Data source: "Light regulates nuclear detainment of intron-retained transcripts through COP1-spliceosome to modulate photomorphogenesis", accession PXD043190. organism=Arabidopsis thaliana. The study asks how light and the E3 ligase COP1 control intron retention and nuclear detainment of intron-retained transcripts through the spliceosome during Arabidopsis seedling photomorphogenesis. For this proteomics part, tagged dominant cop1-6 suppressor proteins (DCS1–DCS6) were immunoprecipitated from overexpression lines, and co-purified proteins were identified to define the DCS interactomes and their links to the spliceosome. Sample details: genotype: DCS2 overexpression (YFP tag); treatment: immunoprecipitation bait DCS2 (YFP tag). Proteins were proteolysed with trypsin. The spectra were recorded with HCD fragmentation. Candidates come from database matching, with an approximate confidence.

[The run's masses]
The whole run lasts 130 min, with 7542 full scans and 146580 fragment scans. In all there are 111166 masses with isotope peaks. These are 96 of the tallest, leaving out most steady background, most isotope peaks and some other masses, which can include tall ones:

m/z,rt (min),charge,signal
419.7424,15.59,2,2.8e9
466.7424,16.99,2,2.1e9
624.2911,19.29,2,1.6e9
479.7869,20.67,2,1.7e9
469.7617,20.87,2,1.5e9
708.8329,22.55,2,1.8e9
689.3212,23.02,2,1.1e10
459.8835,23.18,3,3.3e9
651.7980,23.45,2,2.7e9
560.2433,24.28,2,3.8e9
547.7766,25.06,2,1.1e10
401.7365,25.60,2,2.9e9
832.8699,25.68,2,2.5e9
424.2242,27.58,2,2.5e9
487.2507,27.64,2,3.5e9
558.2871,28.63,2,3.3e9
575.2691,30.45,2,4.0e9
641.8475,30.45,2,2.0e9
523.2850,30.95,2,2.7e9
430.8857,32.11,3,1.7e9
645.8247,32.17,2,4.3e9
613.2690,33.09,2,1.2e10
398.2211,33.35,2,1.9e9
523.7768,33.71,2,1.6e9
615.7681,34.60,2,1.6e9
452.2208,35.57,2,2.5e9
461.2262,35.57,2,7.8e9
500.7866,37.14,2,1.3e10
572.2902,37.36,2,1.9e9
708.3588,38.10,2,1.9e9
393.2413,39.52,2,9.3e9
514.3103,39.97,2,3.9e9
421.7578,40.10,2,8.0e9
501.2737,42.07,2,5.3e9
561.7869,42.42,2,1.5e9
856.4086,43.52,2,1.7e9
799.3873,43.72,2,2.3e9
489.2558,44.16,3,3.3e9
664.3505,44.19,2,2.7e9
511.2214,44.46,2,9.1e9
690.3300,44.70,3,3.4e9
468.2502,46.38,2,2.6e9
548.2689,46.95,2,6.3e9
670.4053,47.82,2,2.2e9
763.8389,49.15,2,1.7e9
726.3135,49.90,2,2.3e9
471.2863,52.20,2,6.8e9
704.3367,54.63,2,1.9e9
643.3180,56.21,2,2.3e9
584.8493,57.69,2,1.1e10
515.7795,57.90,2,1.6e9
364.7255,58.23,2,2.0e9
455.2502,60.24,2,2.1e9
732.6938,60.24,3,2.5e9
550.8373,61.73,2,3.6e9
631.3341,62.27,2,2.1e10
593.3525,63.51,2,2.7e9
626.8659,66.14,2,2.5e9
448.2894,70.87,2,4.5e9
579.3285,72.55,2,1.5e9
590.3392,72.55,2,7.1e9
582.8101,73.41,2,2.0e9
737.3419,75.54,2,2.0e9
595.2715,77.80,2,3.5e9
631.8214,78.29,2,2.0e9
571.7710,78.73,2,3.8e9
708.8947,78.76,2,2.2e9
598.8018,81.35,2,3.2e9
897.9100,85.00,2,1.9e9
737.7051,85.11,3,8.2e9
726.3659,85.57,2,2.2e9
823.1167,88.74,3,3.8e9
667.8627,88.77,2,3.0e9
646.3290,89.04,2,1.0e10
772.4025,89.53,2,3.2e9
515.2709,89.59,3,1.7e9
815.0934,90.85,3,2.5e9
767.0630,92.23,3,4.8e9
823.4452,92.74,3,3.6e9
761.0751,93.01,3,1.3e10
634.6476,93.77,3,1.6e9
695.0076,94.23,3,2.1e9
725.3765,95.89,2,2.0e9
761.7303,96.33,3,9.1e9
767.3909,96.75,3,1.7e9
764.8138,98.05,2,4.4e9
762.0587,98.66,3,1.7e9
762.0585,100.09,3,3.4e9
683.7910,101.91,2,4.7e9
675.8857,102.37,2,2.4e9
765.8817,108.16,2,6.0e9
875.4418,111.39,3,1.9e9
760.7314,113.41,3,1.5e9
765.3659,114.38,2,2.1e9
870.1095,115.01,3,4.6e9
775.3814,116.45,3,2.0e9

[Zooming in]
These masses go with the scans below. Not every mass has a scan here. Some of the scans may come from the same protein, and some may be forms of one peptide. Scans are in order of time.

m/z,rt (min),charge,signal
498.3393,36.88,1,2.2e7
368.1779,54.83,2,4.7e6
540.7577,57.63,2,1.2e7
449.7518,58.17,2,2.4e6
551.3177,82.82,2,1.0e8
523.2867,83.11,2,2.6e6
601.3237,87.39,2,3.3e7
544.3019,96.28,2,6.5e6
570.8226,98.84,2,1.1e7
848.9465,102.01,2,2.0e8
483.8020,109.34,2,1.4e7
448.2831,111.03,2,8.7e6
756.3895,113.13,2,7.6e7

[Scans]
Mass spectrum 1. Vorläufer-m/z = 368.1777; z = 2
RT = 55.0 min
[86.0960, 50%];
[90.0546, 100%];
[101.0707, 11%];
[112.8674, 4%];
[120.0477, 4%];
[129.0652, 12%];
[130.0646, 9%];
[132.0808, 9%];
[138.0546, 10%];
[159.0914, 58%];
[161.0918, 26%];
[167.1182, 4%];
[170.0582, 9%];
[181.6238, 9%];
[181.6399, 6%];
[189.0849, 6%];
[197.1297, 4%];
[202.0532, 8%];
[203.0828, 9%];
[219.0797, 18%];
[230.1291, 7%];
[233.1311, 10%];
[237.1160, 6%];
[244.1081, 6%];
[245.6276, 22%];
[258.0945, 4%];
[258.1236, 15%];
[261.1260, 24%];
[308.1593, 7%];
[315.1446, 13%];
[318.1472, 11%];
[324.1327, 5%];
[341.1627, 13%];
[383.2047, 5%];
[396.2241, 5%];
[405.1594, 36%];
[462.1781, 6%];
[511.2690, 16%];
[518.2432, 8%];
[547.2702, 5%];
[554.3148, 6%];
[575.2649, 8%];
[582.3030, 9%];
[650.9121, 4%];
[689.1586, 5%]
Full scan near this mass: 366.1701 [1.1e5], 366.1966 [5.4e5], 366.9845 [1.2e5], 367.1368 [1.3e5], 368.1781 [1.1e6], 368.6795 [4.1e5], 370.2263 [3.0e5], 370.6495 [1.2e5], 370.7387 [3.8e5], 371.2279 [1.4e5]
What each peak is:
90.05  y1 +A
161.09  y2 +A
258.12  b2 +WA
405.16  b3 +M(ox)
518.24  b4 +L
575.26  b5 +G
341.16  b3-CH4SO
511.27  b5-CH4SO
582.30  b6-CH4SO
230.13  a2
547.27  a5
101.07  internal GA-CO
129.07  internal GA
219.08  internal AM(ox)
233.13  internal M(ox)L-CO
261.13  internal M(ox)L
318.15  internal M(ox)LG
86.10  imm. L/I
159.09  imm. W
Best hit: WAM(ox)LGAA
Confidence in the match: 98%
Source protein: Chlorophyll a-b binding protein CP26, chloroplastic (LHCB5, Q9XF89) (or a close relative)

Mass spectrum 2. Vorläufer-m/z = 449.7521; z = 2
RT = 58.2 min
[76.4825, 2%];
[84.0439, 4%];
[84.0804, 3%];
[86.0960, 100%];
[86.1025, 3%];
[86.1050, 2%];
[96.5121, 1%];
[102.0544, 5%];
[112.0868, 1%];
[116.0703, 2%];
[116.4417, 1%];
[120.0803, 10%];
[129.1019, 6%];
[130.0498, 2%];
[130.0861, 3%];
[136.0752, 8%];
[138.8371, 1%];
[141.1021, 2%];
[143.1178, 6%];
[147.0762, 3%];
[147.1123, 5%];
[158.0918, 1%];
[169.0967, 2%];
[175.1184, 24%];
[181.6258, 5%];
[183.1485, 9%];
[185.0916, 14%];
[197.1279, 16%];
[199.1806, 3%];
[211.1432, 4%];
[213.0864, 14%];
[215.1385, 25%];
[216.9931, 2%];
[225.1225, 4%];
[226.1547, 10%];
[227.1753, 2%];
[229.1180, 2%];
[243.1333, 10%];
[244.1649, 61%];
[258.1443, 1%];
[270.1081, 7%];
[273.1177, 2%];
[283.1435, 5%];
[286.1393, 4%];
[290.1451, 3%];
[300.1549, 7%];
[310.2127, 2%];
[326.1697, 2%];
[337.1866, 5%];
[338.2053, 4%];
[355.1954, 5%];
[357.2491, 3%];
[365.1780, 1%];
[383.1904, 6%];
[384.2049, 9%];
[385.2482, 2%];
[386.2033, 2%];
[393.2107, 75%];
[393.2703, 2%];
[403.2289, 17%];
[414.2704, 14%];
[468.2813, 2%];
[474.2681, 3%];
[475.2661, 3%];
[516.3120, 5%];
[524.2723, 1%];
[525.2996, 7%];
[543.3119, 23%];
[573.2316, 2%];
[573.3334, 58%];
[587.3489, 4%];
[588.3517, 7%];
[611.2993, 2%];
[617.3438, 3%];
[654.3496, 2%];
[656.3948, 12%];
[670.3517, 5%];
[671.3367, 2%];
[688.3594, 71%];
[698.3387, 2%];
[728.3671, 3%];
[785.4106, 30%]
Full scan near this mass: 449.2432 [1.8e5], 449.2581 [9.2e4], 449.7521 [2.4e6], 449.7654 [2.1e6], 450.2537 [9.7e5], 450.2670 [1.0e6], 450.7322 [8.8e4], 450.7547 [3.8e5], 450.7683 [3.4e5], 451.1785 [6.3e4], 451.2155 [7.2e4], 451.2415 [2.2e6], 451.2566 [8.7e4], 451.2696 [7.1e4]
What each peak is:
175.12  y1 +R
290.15  y2 +D
403.23  y3 +L
516.31  y4 +L
573.33  y5 +G
688.36  y6 +D
785.41  y7 +P
393.21  y7++
211.14  b2 +LP
326.17  b3 +D
383.19  b4 +G
158.09  y1-NH3
273.12  y2-NH3
386.20  y3-NH3
670.35  y6-H2O
671.34  y6-NH3
384.20  y7-H2O++
365.18  b4-H2O
183.15  a2
355.20  a4
185.09  internal PD-CO
199.18  internal LL-CO
213.09  internal PD
227.18  internal LL
229.12  internal LD
270.11  internal PDG
286.14  internal DGL
611.30  internal PDGLLD
86.10  imm. L/I
112.09  imm. R-NH3
Best hit: LPDGLLDR
Confidence in the match: 99%
Source protein: Chlorophyll a-b binding protein CP26, chloroplastic (LHCB5, Q9XF89)

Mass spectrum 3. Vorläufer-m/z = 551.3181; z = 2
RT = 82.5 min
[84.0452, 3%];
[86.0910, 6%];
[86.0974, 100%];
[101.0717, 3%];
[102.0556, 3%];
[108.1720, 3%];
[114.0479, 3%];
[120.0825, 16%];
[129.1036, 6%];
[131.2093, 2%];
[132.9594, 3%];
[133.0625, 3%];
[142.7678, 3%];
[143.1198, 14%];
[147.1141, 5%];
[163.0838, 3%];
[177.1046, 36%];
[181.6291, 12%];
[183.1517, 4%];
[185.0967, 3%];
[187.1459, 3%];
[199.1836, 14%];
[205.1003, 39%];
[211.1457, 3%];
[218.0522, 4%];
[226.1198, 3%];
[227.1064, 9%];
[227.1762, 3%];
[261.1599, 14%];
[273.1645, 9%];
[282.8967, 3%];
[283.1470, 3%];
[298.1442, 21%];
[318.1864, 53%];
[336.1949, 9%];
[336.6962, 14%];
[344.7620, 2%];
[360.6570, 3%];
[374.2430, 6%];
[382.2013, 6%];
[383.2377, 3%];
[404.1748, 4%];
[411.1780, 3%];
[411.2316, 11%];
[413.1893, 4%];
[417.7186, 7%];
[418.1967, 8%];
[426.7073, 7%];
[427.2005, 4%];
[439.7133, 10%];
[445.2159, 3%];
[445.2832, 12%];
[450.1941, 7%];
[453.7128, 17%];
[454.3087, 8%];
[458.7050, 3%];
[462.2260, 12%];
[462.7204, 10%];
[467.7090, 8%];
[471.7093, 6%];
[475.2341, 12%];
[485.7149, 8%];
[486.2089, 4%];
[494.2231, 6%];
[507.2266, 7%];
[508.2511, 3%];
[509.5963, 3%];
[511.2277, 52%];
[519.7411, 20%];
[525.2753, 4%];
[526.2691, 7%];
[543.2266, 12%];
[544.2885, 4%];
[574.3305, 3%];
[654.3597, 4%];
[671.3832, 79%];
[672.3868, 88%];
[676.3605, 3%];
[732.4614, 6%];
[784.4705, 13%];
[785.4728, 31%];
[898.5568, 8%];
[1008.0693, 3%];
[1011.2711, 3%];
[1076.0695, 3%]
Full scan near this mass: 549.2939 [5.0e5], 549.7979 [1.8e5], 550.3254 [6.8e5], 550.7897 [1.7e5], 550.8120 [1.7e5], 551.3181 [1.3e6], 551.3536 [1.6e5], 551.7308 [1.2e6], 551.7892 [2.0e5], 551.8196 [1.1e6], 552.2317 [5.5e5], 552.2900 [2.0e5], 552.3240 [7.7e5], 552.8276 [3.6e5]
What each peak is:
147.11  y1 +K
261.16  y2 +N
374.24  y3 +L
445.28  y4 +A
574.33  y5 +E
671.38  y6 +P
336.19  y6++
784.47  y7 +I
205.10  b2 +GF
318.19  b3 +I
129.10  y1-H2O
654.36  y6-NH3
177.10  a2
298.14  internal PEA
411.23  internal IPEA
525.28  internal PEALN
84.05  imm. E-H2O
86.10  imm. L/I
102.06  imm. E
120.08  imm. F
Best hit: GFIIPEALNK
Confidence in the match: 99%
Source protein: Chlorophyll a-b binding protein CP26, chloroplastic (LHCB5, Q9XF89)

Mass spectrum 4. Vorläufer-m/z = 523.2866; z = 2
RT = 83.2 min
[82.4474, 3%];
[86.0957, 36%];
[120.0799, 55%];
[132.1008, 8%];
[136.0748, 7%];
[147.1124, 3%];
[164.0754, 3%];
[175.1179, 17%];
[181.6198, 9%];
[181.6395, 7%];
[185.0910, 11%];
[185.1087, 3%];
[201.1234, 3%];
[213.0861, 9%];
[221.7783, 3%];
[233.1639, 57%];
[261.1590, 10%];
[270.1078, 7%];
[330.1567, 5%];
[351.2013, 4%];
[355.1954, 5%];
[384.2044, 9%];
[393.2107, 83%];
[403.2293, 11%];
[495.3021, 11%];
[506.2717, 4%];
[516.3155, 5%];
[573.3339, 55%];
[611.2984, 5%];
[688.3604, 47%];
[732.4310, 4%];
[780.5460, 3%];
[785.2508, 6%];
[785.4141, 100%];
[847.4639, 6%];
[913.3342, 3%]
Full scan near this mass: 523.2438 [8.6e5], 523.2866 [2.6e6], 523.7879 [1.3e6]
Against scan 2, the neutral mass is about 147.07 Da heavier. Shared peaks include that scan's y1, y3, y4, y5, y6, y7 and y7++.
What each peak is:
175.12  y1 +R
403.23  y3 +LD
516.32  y4 +L
573.33  y5 +G
688.36  y6 +D
785.41  y7 +P
393.21  y7++
261.16  b2 +FL
384.20  y7-H2O++
233.16  a2
185.09  internal PD-CO
213.09  internal PD
270.11  internal PDG
611.30  internal PDGLLD
86.10  imm. L/I
120.08  imm. F
Best hit: FLPDGLLDR
Confidence in the match: 99%
Source protein: Chlorophyll a-b binding protein CP26, chloroplastic (LHCB5, Q9XF89)

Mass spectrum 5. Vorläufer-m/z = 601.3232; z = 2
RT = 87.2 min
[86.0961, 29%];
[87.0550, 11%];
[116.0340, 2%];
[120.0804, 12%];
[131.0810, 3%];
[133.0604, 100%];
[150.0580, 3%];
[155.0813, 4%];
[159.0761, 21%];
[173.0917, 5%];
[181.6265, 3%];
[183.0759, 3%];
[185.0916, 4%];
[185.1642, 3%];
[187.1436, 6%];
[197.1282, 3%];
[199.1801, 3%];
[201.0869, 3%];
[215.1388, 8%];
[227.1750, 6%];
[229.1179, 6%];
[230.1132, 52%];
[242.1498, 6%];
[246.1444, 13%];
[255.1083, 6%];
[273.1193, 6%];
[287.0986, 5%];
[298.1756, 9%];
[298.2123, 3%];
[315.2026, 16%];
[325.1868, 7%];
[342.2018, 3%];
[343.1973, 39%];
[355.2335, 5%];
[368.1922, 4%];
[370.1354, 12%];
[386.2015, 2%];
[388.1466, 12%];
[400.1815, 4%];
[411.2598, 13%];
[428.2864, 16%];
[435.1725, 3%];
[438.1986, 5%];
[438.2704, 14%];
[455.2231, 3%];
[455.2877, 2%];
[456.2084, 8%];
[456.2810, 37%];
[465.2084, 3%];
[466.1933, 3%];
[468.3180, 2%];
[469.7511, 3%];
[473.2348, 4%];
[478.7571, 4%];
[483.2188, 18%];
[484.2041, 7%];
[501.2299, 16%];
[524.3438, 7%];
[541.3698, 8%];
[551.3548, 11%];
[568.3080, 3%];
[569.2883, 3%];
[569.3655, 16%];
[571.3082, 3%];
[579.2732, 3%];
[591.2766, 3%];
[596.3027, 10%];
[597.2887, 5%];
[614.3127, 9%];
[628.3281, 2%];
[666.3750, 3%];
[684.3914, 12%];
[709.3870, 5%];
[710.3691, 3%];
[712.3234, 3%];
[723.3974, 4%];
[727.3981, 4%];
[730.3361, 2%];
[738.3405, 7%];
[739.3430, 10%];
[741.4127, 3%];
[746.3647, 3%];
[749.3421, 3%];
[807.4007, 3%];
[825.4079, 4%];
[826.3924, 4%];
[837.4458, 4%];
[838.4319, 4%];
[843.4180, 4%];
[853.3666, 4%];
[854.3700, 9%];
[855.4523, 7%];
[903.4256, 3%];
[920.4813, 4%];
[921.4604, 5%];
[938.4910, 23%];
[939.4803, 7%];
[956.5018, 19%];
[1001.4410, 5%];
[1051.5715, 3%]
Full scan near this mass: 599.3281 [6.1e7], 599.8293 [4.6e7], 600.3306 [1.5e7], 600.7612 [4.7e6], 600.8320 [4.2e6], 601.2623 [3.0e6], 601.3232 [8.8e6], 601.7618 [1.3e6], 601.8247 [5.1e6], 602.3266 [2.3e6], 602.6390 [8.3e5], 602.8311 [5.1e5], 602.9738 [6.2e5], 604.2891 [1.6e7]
What each peak is:
133.06  y1 +N
246.14  y2 +L
746.36  y7
159.08  b2 +TG
230.11  b3 +A
343.20  b4 +L
456.28  b5 +L
569.37  b6 +L
684.39  b7 +D
741.41  b8 +G
855.45  b9 +N
956.50  b10 +T
116.03  y1-NH3
229.12  y2-NH3
501.23  y5-NH3
325.19  b4-H2O
438.27  b5-H2O
551.35  b6-H2O
666.38  b7-H2O
723.40  b8-H2O
837.45  b9-H2O
838.43  b9-NH3
938.49  b10-H2O
939.48  b10-NH3
1051.57  b11-H2O
131.08  a2
315.20  a4
428.29  a5
541.37  a6
187.14  internal TL-CO
197.13  internal TL-H2O
199.18  internal LL-CO
215.14  internal TL
227.18  internal LL
242.15  internal GAL
255.11  internal GNT-H2O
273.12  internal GNT
287.10  internal DGN
298.21  internal ALL
342.20  internal LLD
355.23  internal GALL
386.20  internal GNTL
388.15  internal DGNT
400.18  internal LDGN
455.29  internal LLLD
86.10  imm. L/I
87.06  imm. N
Best hit: TGALLLDGNTLN
Confidence in the match: 99%
Source protein: Chlorophyll a-b binding protein CP26, chloroplastic (LHCB5, Q9XF89)

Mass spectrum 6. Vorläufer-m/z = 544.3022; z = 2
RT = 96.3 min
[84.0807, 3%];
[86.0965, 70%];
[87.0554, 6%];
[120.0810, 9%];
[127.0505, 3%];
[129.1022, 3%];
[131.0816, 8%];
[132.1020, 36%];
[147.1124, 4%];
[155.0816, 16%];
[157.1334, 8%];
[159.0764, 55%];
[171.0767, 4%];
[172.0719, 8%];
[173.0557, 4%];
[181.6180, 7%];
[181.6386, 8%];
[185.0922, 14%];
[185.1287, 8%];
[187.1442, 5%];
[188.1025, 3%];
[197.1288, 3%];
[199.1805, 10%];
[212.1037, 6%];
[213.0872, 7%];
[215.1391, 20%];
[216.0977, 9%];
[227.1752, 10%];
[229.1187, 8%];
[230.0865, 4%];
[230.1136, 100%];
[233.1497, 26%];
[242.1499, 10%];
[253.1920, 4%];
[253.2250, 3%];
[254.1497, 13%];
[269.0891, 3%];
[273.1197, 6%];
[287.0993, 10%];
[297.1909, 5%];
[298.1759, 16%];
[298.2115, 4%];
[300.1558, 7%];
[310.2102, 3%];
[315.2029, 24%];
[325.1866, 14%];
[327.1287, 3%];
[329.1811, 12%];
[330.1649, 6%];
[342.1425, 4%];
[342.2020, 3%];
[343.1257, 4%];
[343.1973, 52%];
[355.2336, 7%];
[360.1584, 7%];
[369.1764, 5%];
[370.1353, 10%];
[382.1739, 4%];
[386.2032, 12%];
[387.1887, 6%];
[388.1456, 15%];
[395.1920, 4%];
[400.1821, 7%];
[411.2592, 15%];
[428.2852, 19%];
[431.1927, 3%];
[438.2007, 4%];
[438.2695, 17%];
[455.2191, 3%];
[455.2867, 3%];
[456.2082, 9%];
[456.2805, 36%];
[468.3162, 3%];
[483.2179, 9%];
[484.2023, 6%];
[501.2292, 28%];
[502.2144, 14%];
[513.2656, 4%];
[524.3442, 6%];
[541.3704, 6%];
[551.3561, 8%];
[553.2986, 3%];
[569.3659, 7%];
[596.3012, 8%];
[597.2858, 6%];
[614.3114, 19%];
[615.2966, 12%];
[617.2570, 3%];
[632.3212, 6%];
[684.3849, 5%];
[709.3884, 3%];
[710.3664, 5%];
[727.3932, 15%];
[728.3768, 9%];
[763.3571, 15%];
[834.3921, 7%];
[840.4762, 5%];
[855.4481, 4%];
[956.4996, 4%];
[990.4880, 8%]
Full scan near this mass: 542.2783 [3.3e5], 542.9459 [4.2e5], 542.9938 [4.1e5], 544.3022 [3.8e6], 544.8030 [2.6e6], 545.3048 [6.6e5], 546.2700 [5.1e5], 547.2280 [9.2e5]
Relative to scan 5, this peptide measures about 114.04 Da lighter. Shared peaks include that scan's b2, b3, b4, b5, b6, b9 and b10. Shifted by that mass: scan 5's y2 to 132.10 (y1 here), y7 to 632.32 (y6 here).
What each peak is:
132.10  y1 +L
233.15  y2 +T
632.32  y6
159.08  b2 +TG
230.11  b3 +A
343.20  b4 +L
456.28  b5 +L
569.37  b6 +L
855.45  b9 +DGN
956.50  b10 +T
215.14  y2-H2O
329.18  y3-H2O
330.16  y3-NH3
386.20  y4-H2O
387.19  y4-NH3
501.23  y5-H2O
502.21  y5-NH3
614.31  y6-H2O
615.30  y6-NH3
727.39  y7-H2O
728.38  y7-NH3
840.48  y8-H2O
212.10  b3-H2O
325.19  b4-H2O
438.27  b5-H2O
551.36  b6-H2O
131.08  a2
315.20  a4
428.29  a5
541.37  a6
157.13  internal AL-CO
172.07  internal GN
173.06  internal DG
185.13  internal AL
188.10  internal NT-CO
199.18  internal LL-CO
216.10  internal NT
227.18  internal LL
229.12  internal LD
242.15  internal GAL
273.12  internal GNT
287.10  internal DGN
298.21  internal ALL
342.20  internal LLD
355.23  internal GALL
388.15  internal DGNT
400.18  internal LDGN
455.29  internal LLLD
86.10  imm. L/I
87.06  imm. N
Best hit: TGALLLDGNTL
Confidence in the match: 99%
Source protein: Chlorophyll a-b binding protein CP26, chloroplastic (LHCB5, Q9XF89)

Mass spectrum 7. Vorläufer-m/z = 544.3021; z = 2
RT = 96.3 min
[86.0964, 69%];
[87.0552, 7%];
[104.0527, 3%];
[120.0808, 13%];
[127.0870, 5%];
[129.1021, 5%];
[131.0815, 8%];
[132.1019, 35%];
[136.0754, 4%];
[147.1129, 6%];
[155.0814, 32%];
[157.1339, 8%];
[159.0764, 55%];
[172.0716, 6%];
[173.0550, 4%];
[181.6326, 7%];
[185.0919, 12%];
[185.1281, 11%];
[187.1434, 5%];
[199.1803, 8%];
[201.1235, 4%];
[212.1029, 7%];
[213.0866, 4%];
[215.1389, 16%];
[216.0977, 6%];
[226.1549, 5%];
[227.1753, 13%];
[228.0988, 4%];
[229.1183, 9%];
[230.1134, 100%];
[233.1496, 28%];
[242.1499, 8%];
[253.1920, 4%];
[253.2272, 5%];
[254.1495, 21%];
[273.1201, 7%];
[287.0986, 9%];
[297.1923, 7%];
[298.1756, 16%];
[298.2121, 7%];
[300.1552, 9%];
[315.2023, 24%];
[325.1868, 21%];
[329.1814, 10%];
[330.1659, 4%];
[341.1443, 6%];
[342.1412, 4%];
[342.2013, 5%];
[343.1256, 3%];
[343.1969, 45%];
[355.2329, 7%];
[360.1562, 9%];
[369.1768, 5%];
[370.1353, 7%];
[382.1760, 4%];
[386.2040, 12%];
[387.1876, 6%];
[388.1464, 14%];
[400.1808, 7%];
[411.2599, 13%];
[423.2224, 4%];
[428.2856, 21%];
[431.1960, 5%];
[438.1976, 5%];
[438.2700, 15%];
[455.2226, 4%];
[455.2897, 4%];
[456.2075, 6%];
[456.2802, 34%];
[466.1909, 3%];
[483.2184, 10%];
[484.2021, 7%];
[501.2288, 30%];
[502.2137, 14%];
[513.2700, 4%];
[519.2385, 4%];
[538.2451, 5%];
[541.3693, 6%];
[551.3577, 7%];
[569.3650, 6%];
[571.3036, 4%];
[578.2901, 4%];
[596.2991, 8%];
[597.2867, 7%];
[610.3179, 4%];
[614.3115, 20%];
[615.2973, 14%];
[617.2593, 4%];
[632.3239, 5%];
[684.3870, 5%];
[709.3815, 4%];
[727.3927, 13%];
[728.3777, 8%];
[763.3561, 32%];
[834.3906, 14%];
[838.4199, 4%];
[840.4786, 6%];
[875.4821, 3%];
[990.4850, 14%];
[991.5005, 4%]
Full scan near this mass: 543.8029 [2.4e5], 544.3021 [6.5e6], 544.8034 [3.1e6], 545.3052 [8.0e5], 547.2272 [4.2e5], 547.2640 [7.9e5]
Same precursor as scan 6 and at about the same time. The peaks in common include scan 6's b2, b3, b4, b5, b6, y1, y2 and y6.
What each peak is:
132.10  y1 +L
233.15  y2 +T
519.24  y5 +DGN
632.32  y6 +L
159.08  b2 +TG
230.11  b3 +A
343.20  b4 +L
456.28  b5 +L
569.37  b6 +L
684.39  b7 +D
215.14  y2-H2O
329.18  y3-H2O
330.17  y3-NH3
386.20  y4-H2O
387.19  y4-NH3
501.23  y5-H2O
502.21  y5-NH3
614.31  y6-H2O
615.30  y6-NH3
727.39  y7-H2O
728.38  y7-NH3
840.48  y8-H2O
212.10  b3-H2O
325.19  b4-H2O
438.27  b5-H2O
551.36  b6-H2O
131.08  a2
315.20  a4
428.29  a5
541.37  a6
157.13  internal AL-CO
172.07  internal GN
173.06  internal DG
185.13  internal AL
199.18  internal LL-CO
201.12  internal LD-CO
216.10  internal NT
227.18  internal LL
229.12  internal LD
242.15  internal GAL
273.12  internal GNT
287.10  internal DGN
298.21  internal ALL
342.20  internal LLD
355.23  internal GALL
388.15  internal DGNT
400.18  internal LDGN
86.10  imm. L/I
87.06  imm. N
Best hit: TGALLLDGNTL
Confidence in the match: 99%
Source protein: Chlorophyll a-b binding protein CP26, chloroplastic (LHCB5, Q9XF89)

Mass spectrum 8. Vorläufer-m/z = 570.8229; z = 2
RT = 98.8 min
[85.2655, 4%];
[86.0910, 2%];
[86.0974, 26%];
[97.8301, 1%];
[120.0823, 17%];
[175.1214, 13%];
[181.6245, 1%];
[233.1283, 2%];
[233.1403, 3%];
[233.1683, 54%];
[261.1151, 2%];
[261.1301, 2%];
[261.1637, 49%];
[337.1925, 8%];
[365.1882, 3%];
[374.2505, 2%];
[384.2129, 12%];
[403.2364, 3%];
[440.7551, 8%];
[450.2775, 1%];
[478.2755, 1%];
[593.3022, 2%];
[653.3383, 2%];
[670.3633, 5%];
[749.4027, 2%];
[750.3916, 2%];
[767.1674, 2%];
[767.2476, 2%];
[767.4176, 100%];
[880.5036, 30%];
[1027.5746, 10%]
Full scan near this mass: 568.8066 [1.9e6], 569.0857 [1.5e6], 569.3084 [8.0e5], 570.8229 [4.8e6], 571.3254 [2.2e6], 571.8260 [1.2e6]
Compared with scan 4, this peptide measures about 95.07 Da heavier. The peaks in common include that scan's y1 and y3. Moved by the same mass, divided by the ion's charge: scan 4's y7 to 880.50 (y8 here), y7++ to 440.76 (y8++ here).
What each peak is:
175.12  y1 +R
403.24  y3 +LD
670.36  y6 +D(-h2o)GL
767.42  y7 +P
384.21  y7++
880.50  y8 +L
440.76  y8++
1027.57  y9 +F
261.16  b2 +IF
374.25  b3 +L
653.34  y6-NH3
749.40  y7-H2O
750.39  y7-NH3
233.17  a2
365.19  internal LPD(-h2o)G
478.28  internal PD(-h2o)GLL
593.30  internal PD(-h2o)GLLD
86.10  imm. L/I
120.08  imm. F
Best hit: IFLPD(-h2o)GLLDR
Confidence in the match: 85%
Source protein: Chlorophyll a-b binding protein CP26, chloroplastic (LHCB5, Q9XF89)

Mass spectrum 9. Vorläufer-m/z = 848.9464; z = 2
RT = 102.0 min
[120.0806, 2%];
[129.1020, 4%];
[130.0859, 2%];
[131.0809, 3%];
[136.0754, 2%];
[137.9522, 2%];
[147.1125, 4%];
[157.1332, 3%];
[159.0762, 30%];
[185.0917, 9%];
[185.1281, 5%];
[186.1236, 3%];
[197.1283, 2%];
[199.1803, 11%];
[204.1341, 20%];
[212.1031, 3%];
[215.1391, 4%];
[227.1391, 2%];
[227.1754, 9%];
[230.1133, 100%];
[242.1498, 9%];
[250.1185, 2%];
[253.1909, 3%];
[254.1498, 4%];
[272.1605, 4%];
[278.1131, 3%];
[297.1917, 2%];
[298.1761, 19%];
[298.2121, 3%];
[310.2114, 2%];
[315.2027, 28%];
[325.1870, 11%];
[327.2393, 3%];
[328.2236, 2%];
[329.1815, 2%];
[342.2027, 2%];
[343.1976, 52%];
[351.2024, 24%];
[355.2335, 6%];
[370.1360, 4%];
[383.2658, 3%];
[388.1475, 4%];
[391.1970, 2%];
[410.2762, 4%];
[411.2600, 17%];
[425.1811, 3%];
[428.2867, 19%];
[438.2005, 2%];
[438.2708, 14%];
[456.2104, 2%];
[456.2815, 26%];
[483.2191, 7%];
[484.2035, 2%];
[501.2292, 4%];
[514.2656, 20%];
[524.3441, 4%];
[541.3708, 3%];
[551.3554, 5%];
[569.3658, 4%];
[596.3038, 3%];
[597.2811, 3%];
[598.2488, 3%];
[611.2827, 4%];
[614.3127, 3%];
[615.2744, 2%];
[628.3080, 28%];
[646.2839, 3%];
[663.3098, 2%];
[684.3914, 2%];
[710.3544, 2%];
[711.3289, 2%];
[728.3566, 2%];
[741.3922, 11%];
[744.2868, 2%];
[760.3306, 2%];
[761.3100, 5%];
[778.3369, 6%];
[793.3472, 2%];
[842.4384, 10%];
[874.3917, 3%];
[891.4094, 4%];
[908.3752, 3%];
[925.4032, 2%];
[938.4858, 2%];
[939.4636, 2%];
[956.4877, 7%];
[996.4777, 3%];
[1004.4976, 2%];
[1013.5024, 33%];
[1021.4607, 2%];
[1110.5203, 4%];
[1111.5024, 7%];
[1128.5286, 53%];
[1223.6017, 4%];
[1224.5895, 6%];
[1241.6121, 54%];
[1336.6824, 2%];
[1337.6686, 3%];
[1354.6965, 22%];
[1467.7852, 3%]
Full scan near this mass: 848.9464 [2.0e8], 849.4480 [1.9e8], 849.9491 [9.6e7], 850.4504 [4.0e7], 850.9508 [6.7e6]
Against scan 5, this peptide measures about 495.25 Da heavier. The peaks in common include that scan's b2, b3, b4, b5, b6 and b7. Moved by the same mass: scan 5's y1 to 628.31 (y5 here), y2 to 741.39 (y6 here), y7 to 1241.61 (y11 here).
What each peak is:
147.11  y1 +K
204.13  y2 +G
351.20  y3 +F
514.27  y4 +Y
628.31  y5 +N
741.39  y6 +L
842.44  y7 +T
1013.50  y9 +GN
1128.53  y10 +D
1241.61  y11 +L
1354.70  y12 +L
1467.79  y13 +L
159.08  b2 +TG
230.11  b3 +A
343.20  b4 +L
456.28  b5 +L
569.37  b6 +L
684.39  b7 +D
129.10  y1-H2O
130.09  y1-NH3
186.12  y2-H2O
611.28  y5-NH3
996.48  y9-NH3
1110.52  y10-H2O
1111.50  y10-NH3
1223.60  y11-H2O
1224.59  y11-NH3
1336.68  y12-H2O
1337.67  y12-NH3
212.10  b3-H2O
325.19  b4-H2O
438.27  b5-H2O
551.36  b6-H2O
938.49  b10-H2O
131.08  a2
315.20  a4
428.29  a5
541.37  a6
157.13  internal AL-CO
185.13  internal AL
197.13  internal TL-H2O
199.18  internal LL-CO
215.14  internal TL
227.18  internal LL
242.15  internal GAL
250.12  internal NY-CO
278.11  internal NY
298.21  internal ALL
329.18  internal NTL
342.20  internal LLD
355.23  internal GALL
388.15  internal DGNT
391.20  internal LNY
425.18  internal NYF
120.08  imm. F
136.08  imm. Y
Best hit: TGALLLDGNTLNYFGK
Confidence in the match: 99%
Source protein: Chlorophyll a-b binding protein CP26, chloroplastic (LHCB5, Q9XF89)

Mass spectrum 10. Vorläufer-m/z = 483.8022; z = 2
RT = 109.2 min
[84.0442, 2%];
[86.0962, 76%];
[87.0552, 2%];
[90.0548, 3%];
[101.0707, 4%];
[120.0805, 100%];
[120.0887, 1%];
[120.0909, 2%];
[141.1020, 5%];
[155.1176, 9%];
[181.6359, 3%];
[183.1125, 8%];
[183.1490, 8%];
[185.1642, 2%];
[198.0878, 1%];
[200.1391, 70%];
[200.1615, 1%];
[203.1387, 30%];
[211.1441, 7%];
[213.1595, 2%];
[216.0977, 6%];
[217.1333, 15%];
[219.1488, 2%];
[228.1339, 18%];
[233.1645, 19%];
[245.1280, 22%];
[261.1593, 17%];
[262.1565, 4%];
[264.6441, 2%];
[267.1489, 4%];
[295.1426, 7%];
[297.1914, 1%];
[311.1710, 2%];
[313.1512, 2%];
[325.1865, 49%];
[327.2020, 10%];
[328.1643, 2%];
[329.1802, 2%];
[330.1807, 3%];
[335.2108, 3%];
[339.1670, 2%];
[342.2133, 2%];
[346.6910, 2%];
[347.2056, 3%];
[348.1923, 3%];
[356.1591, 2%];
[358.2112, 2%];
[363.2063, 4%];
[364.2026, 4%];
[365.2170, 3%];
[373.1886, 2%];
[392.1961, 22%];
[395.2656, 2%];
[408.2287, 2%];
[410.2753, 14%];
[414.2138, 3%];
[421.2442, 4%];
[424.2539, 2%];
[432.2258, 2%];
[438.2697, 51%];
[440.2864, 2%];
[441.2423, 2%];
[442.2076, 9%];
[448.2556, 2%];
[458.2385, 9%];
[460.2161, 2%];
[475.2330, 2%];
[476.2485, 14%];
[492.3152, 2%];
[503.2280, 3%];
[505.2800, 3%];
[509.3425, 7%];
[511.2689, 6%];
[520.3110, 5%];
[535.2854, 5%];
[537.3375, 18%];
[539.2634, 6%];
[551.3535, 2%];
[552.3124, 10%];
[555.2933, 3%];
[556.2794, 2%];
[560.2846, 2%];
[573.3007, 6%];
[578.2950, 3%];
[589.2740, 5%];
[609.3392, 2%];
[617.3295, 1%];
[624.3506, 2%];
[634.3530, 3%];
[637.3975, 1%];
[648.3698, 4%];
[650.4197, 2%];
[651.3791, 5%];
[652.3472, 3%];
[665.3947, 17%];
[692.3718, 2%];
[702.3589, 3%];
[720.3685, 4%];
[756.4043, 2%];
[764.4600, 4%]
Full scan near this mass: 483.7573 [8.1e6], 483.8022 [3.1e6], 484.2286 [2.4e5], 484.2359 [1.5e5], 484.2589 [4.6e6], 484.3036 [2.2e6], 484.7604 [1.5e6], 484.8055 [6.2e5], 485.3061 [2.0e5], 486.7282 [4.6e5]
What each peak is:
90.05  y1 +A
203.14  y2 +L
228.13  b2 +NI
325.19  b3 +P
438.27  b4 +I
552.31  b5 +N
665.39  b6 +L
764.46  b7 +V
421.24  b4-NH3
535.29  b5-NH3
648.37  b6-NH3
87.06  a1
200.14  a2
297.19  a3
410.28  a4
637.40  a6
183.15  internal IP-CO
185.16  internal LV-CO
211.14  internal IP
213.16  internal LV
327.20  internal NLV
440.29  internal INLV
537.34  internal PINLV
650.42  internal PINLVL
86.10  imm. L/I
Best hit: NIPINLVLA
Confidence in the match: 99%
Source protein: Chlorophyll a-b binding protein CP26, chloroplastic (LHCB5, Q9XF89)

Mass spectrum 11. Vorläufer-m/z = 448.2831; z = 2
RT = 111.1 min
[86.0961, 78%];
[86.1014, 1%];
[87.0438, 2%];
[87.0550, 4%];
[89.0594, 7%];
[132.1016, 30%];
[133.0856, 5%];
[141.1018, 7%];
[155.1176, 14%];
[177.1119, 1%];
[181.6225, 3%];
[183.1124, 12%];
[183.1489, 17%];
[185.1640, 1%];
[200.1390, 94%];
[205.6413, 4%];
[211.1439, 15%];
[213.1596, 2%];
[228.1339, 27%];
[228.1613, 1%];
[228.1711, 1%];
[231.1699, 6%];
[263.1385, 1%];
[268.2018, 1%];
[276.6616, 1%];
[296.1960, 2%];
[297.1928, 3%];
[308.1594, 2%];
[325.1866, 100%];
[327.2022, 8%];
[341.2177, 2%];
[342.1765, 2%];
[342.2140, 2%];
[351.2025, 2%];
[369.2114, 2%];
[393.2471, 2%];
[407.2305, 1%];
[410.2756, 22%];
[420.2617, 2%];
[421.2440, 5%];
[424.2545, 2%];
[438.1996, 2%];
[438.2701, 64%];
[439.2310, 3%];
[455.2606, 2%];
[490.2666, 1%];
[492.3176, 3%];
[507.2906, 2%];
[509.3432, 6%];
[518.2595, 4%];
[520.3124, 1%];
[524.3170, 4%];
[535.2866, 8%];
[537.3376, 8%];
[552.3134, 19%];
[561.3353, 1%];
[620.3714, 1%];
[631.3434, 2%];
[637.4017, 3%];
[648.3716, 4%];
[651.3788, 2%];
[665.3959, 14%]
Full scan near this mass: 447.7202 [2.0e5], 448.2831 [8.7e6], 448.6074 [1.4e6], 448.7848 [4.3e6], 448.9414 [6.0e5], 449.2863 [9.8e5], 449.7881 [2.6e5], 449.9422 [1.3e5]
Against scan 10, the neutral mass is about 71.04 Da lighter. Recurring here: scan 10's b2, b3, b4, b5 and b6. Moved by the same mass: that scan's y2 to 132.10 (y1 here).
What each peak is:
132.10  y1 +L
231.17  y2 +V
228.13  b2 +NI
325.19  b3 +P
438.27  b4 +I
552.31  b5 +N
665.40  b6 +L
213.16  y2-H2O
308.16  b3-NH3
420.26  b4-H2O
421.24  b4-NH3
535.29  b5-NH3
648.37  b6-NH3
87.06  a1
200.14  a2
297.19  a3
410.28  a4
524.32  a5
637.40  a6
183.15  internal IP-CO
211.14  internal IP
327.20  internal NLV
341.22  internal INL
537.34  internal PINLV
86.10  imm. L/I
Best hit: NIPINLVL
Confidence in the match: 99%
Source protein: Chlorophyll a-b binding protein CP26, chloroplastic (LHCB5, Q9XF89)

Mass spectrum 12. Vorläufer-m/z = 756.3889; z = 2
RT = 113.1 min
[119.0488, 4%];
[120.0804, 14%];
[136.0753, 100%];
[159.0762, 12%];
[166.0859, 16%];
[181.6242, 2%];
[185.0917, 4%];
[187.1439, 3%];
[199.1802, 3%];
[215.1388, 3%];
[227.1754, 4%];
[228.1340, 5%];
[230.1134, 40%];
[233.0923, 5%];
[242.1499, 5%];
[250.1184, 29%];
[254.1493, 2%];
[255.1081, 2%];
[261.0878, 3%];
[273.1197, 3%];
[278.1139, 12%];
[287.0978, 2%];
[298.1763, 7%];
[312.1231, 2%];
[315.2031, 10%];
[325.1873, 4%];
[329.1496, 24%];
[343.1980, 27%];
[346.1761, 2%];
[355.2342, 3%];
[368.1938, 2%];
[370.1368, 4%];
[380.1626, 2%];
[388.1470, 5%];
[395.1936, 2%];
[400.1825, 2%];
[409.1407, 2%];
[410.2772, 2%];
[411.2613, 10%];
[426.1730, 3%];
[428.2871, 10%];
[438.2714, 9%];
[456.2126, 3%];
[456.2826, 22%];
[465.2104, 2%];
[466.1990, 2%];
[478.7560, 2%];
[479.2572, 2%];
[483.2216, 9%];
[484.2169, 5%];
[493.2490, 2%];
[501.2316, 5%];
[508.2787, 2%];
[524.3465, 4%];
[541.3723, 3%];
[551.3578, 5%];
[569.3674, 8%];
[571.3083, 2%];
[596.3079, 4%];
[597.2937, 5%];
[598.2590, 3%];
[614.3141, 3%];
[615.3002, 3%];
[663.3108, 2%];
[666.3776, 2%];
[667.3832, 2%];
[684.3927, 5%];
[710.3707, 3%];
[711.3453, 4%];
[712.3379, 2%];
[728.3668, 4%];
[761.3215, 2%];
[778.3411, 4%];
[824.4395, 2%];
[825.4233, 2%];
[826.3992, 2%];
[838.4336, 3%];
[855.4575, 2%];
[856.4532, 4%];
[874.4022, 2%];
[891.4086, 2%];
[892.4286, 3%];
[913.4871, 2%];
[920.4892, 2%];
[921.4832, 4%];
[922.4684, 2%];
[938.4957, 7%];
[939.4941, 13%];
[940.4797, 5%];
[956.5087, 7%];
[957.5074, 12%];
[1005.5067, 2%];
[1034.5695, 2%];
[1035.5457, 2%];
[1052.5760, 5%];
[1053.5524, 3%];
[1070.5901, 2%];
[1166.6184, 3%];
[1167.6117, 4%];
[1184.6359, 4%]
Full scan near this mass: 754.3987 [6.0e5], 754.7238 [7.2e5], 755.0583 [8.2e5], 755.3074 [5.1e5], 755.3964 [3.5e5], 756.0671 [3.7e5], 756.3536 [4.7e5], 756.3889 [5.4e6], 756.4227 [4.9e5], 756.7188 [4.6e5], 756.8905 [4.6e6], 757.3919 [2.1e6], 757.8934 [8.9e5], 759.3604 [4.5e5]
Compared with scan 9, the neutral mass is about 185.12 Da lighter. Recurring here: scan 9's b2, b3, b4, b5, b6 and b7. Moved by the same mass: that scan's y3 to 166.09 (y1 here), y4 to 329.15 (y2 here).
What each peak is:
166.09  y1 +F
329.15  y2 +Y
159.08  b2 +TG
230.11  b3 +A
343.20  b4 +L
456.28  b5 +L
569.37  b6 +L
684.39  b7 +D
855.46  b9 +GN
956.51  b10 +T
325.19  b4-H2O
438.27  b5-H2O
551.36  b6-H2O
666.38  b7-H2O
838.43  b9-NH3
938.50  b10-H2O
315.20  a4
428.29  a5
541.37  a6
187.14  internal TL-CO
199.18  internal LL-CO
215.14  internal TL
227.18  internal LL
228.13  internal LN
242.15  internal GAL
250.12  internal NY-CO
255.11  internal GNT-H2O
273.12  internal GNT
278.11  internal NY
287.10  internal DGN
355.23  internal GALL
388.15  internal DGNT
400.18  internal LDGN
120.08  imm. F
136.08  imm. Y
Best hit: TGALLLDGNTLNYF
Confidence in the match: 99%
Source protein: Chlorophyll a-b binding protein CP26, chloroplastic (LHCB5, Q9XF89)

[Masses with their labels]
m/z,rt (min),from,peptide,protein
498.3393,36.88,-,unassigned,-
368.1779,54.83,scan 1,WAM(ox)LGAA,LHCB5 (or a close relative)
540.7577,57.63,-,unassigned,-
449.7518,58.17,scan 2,LPDGLLDR,LHCB5
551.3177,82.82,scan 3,GFIIPEALNK,LHCB5
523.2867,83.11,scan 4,FLPDGLLDR,LHCB5
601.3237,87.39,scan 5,TGALLLDGNTLN,LHCB5
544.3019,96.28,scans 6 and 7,TGALLLDGNTL,LHCB5
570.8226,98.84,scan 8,IFLPD(-h2o)GLLDR,LHCB5
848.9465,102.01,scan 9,TGALLLDGNTLNYFGK,LHCB5
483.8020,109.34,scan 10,NIPINLVLA,LHCB5
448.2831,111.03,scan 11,NIPINLVL,LHCB5
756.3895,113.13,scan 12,TGALLLDGNTLNYF,LHCB5

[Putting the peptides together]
- Scans 1, 2, 3, 4, 5, 6, 7, 8, 9, 10, 11 and 12: 11 peptides of Chlorophyll a-b binding protein CP26, chloroplastic (LHCB5, Q9XF89). These scans cover residues 69-78, 120-136 and 150-174 of its 280 residues. 1 of the peptides could also come from a close relative.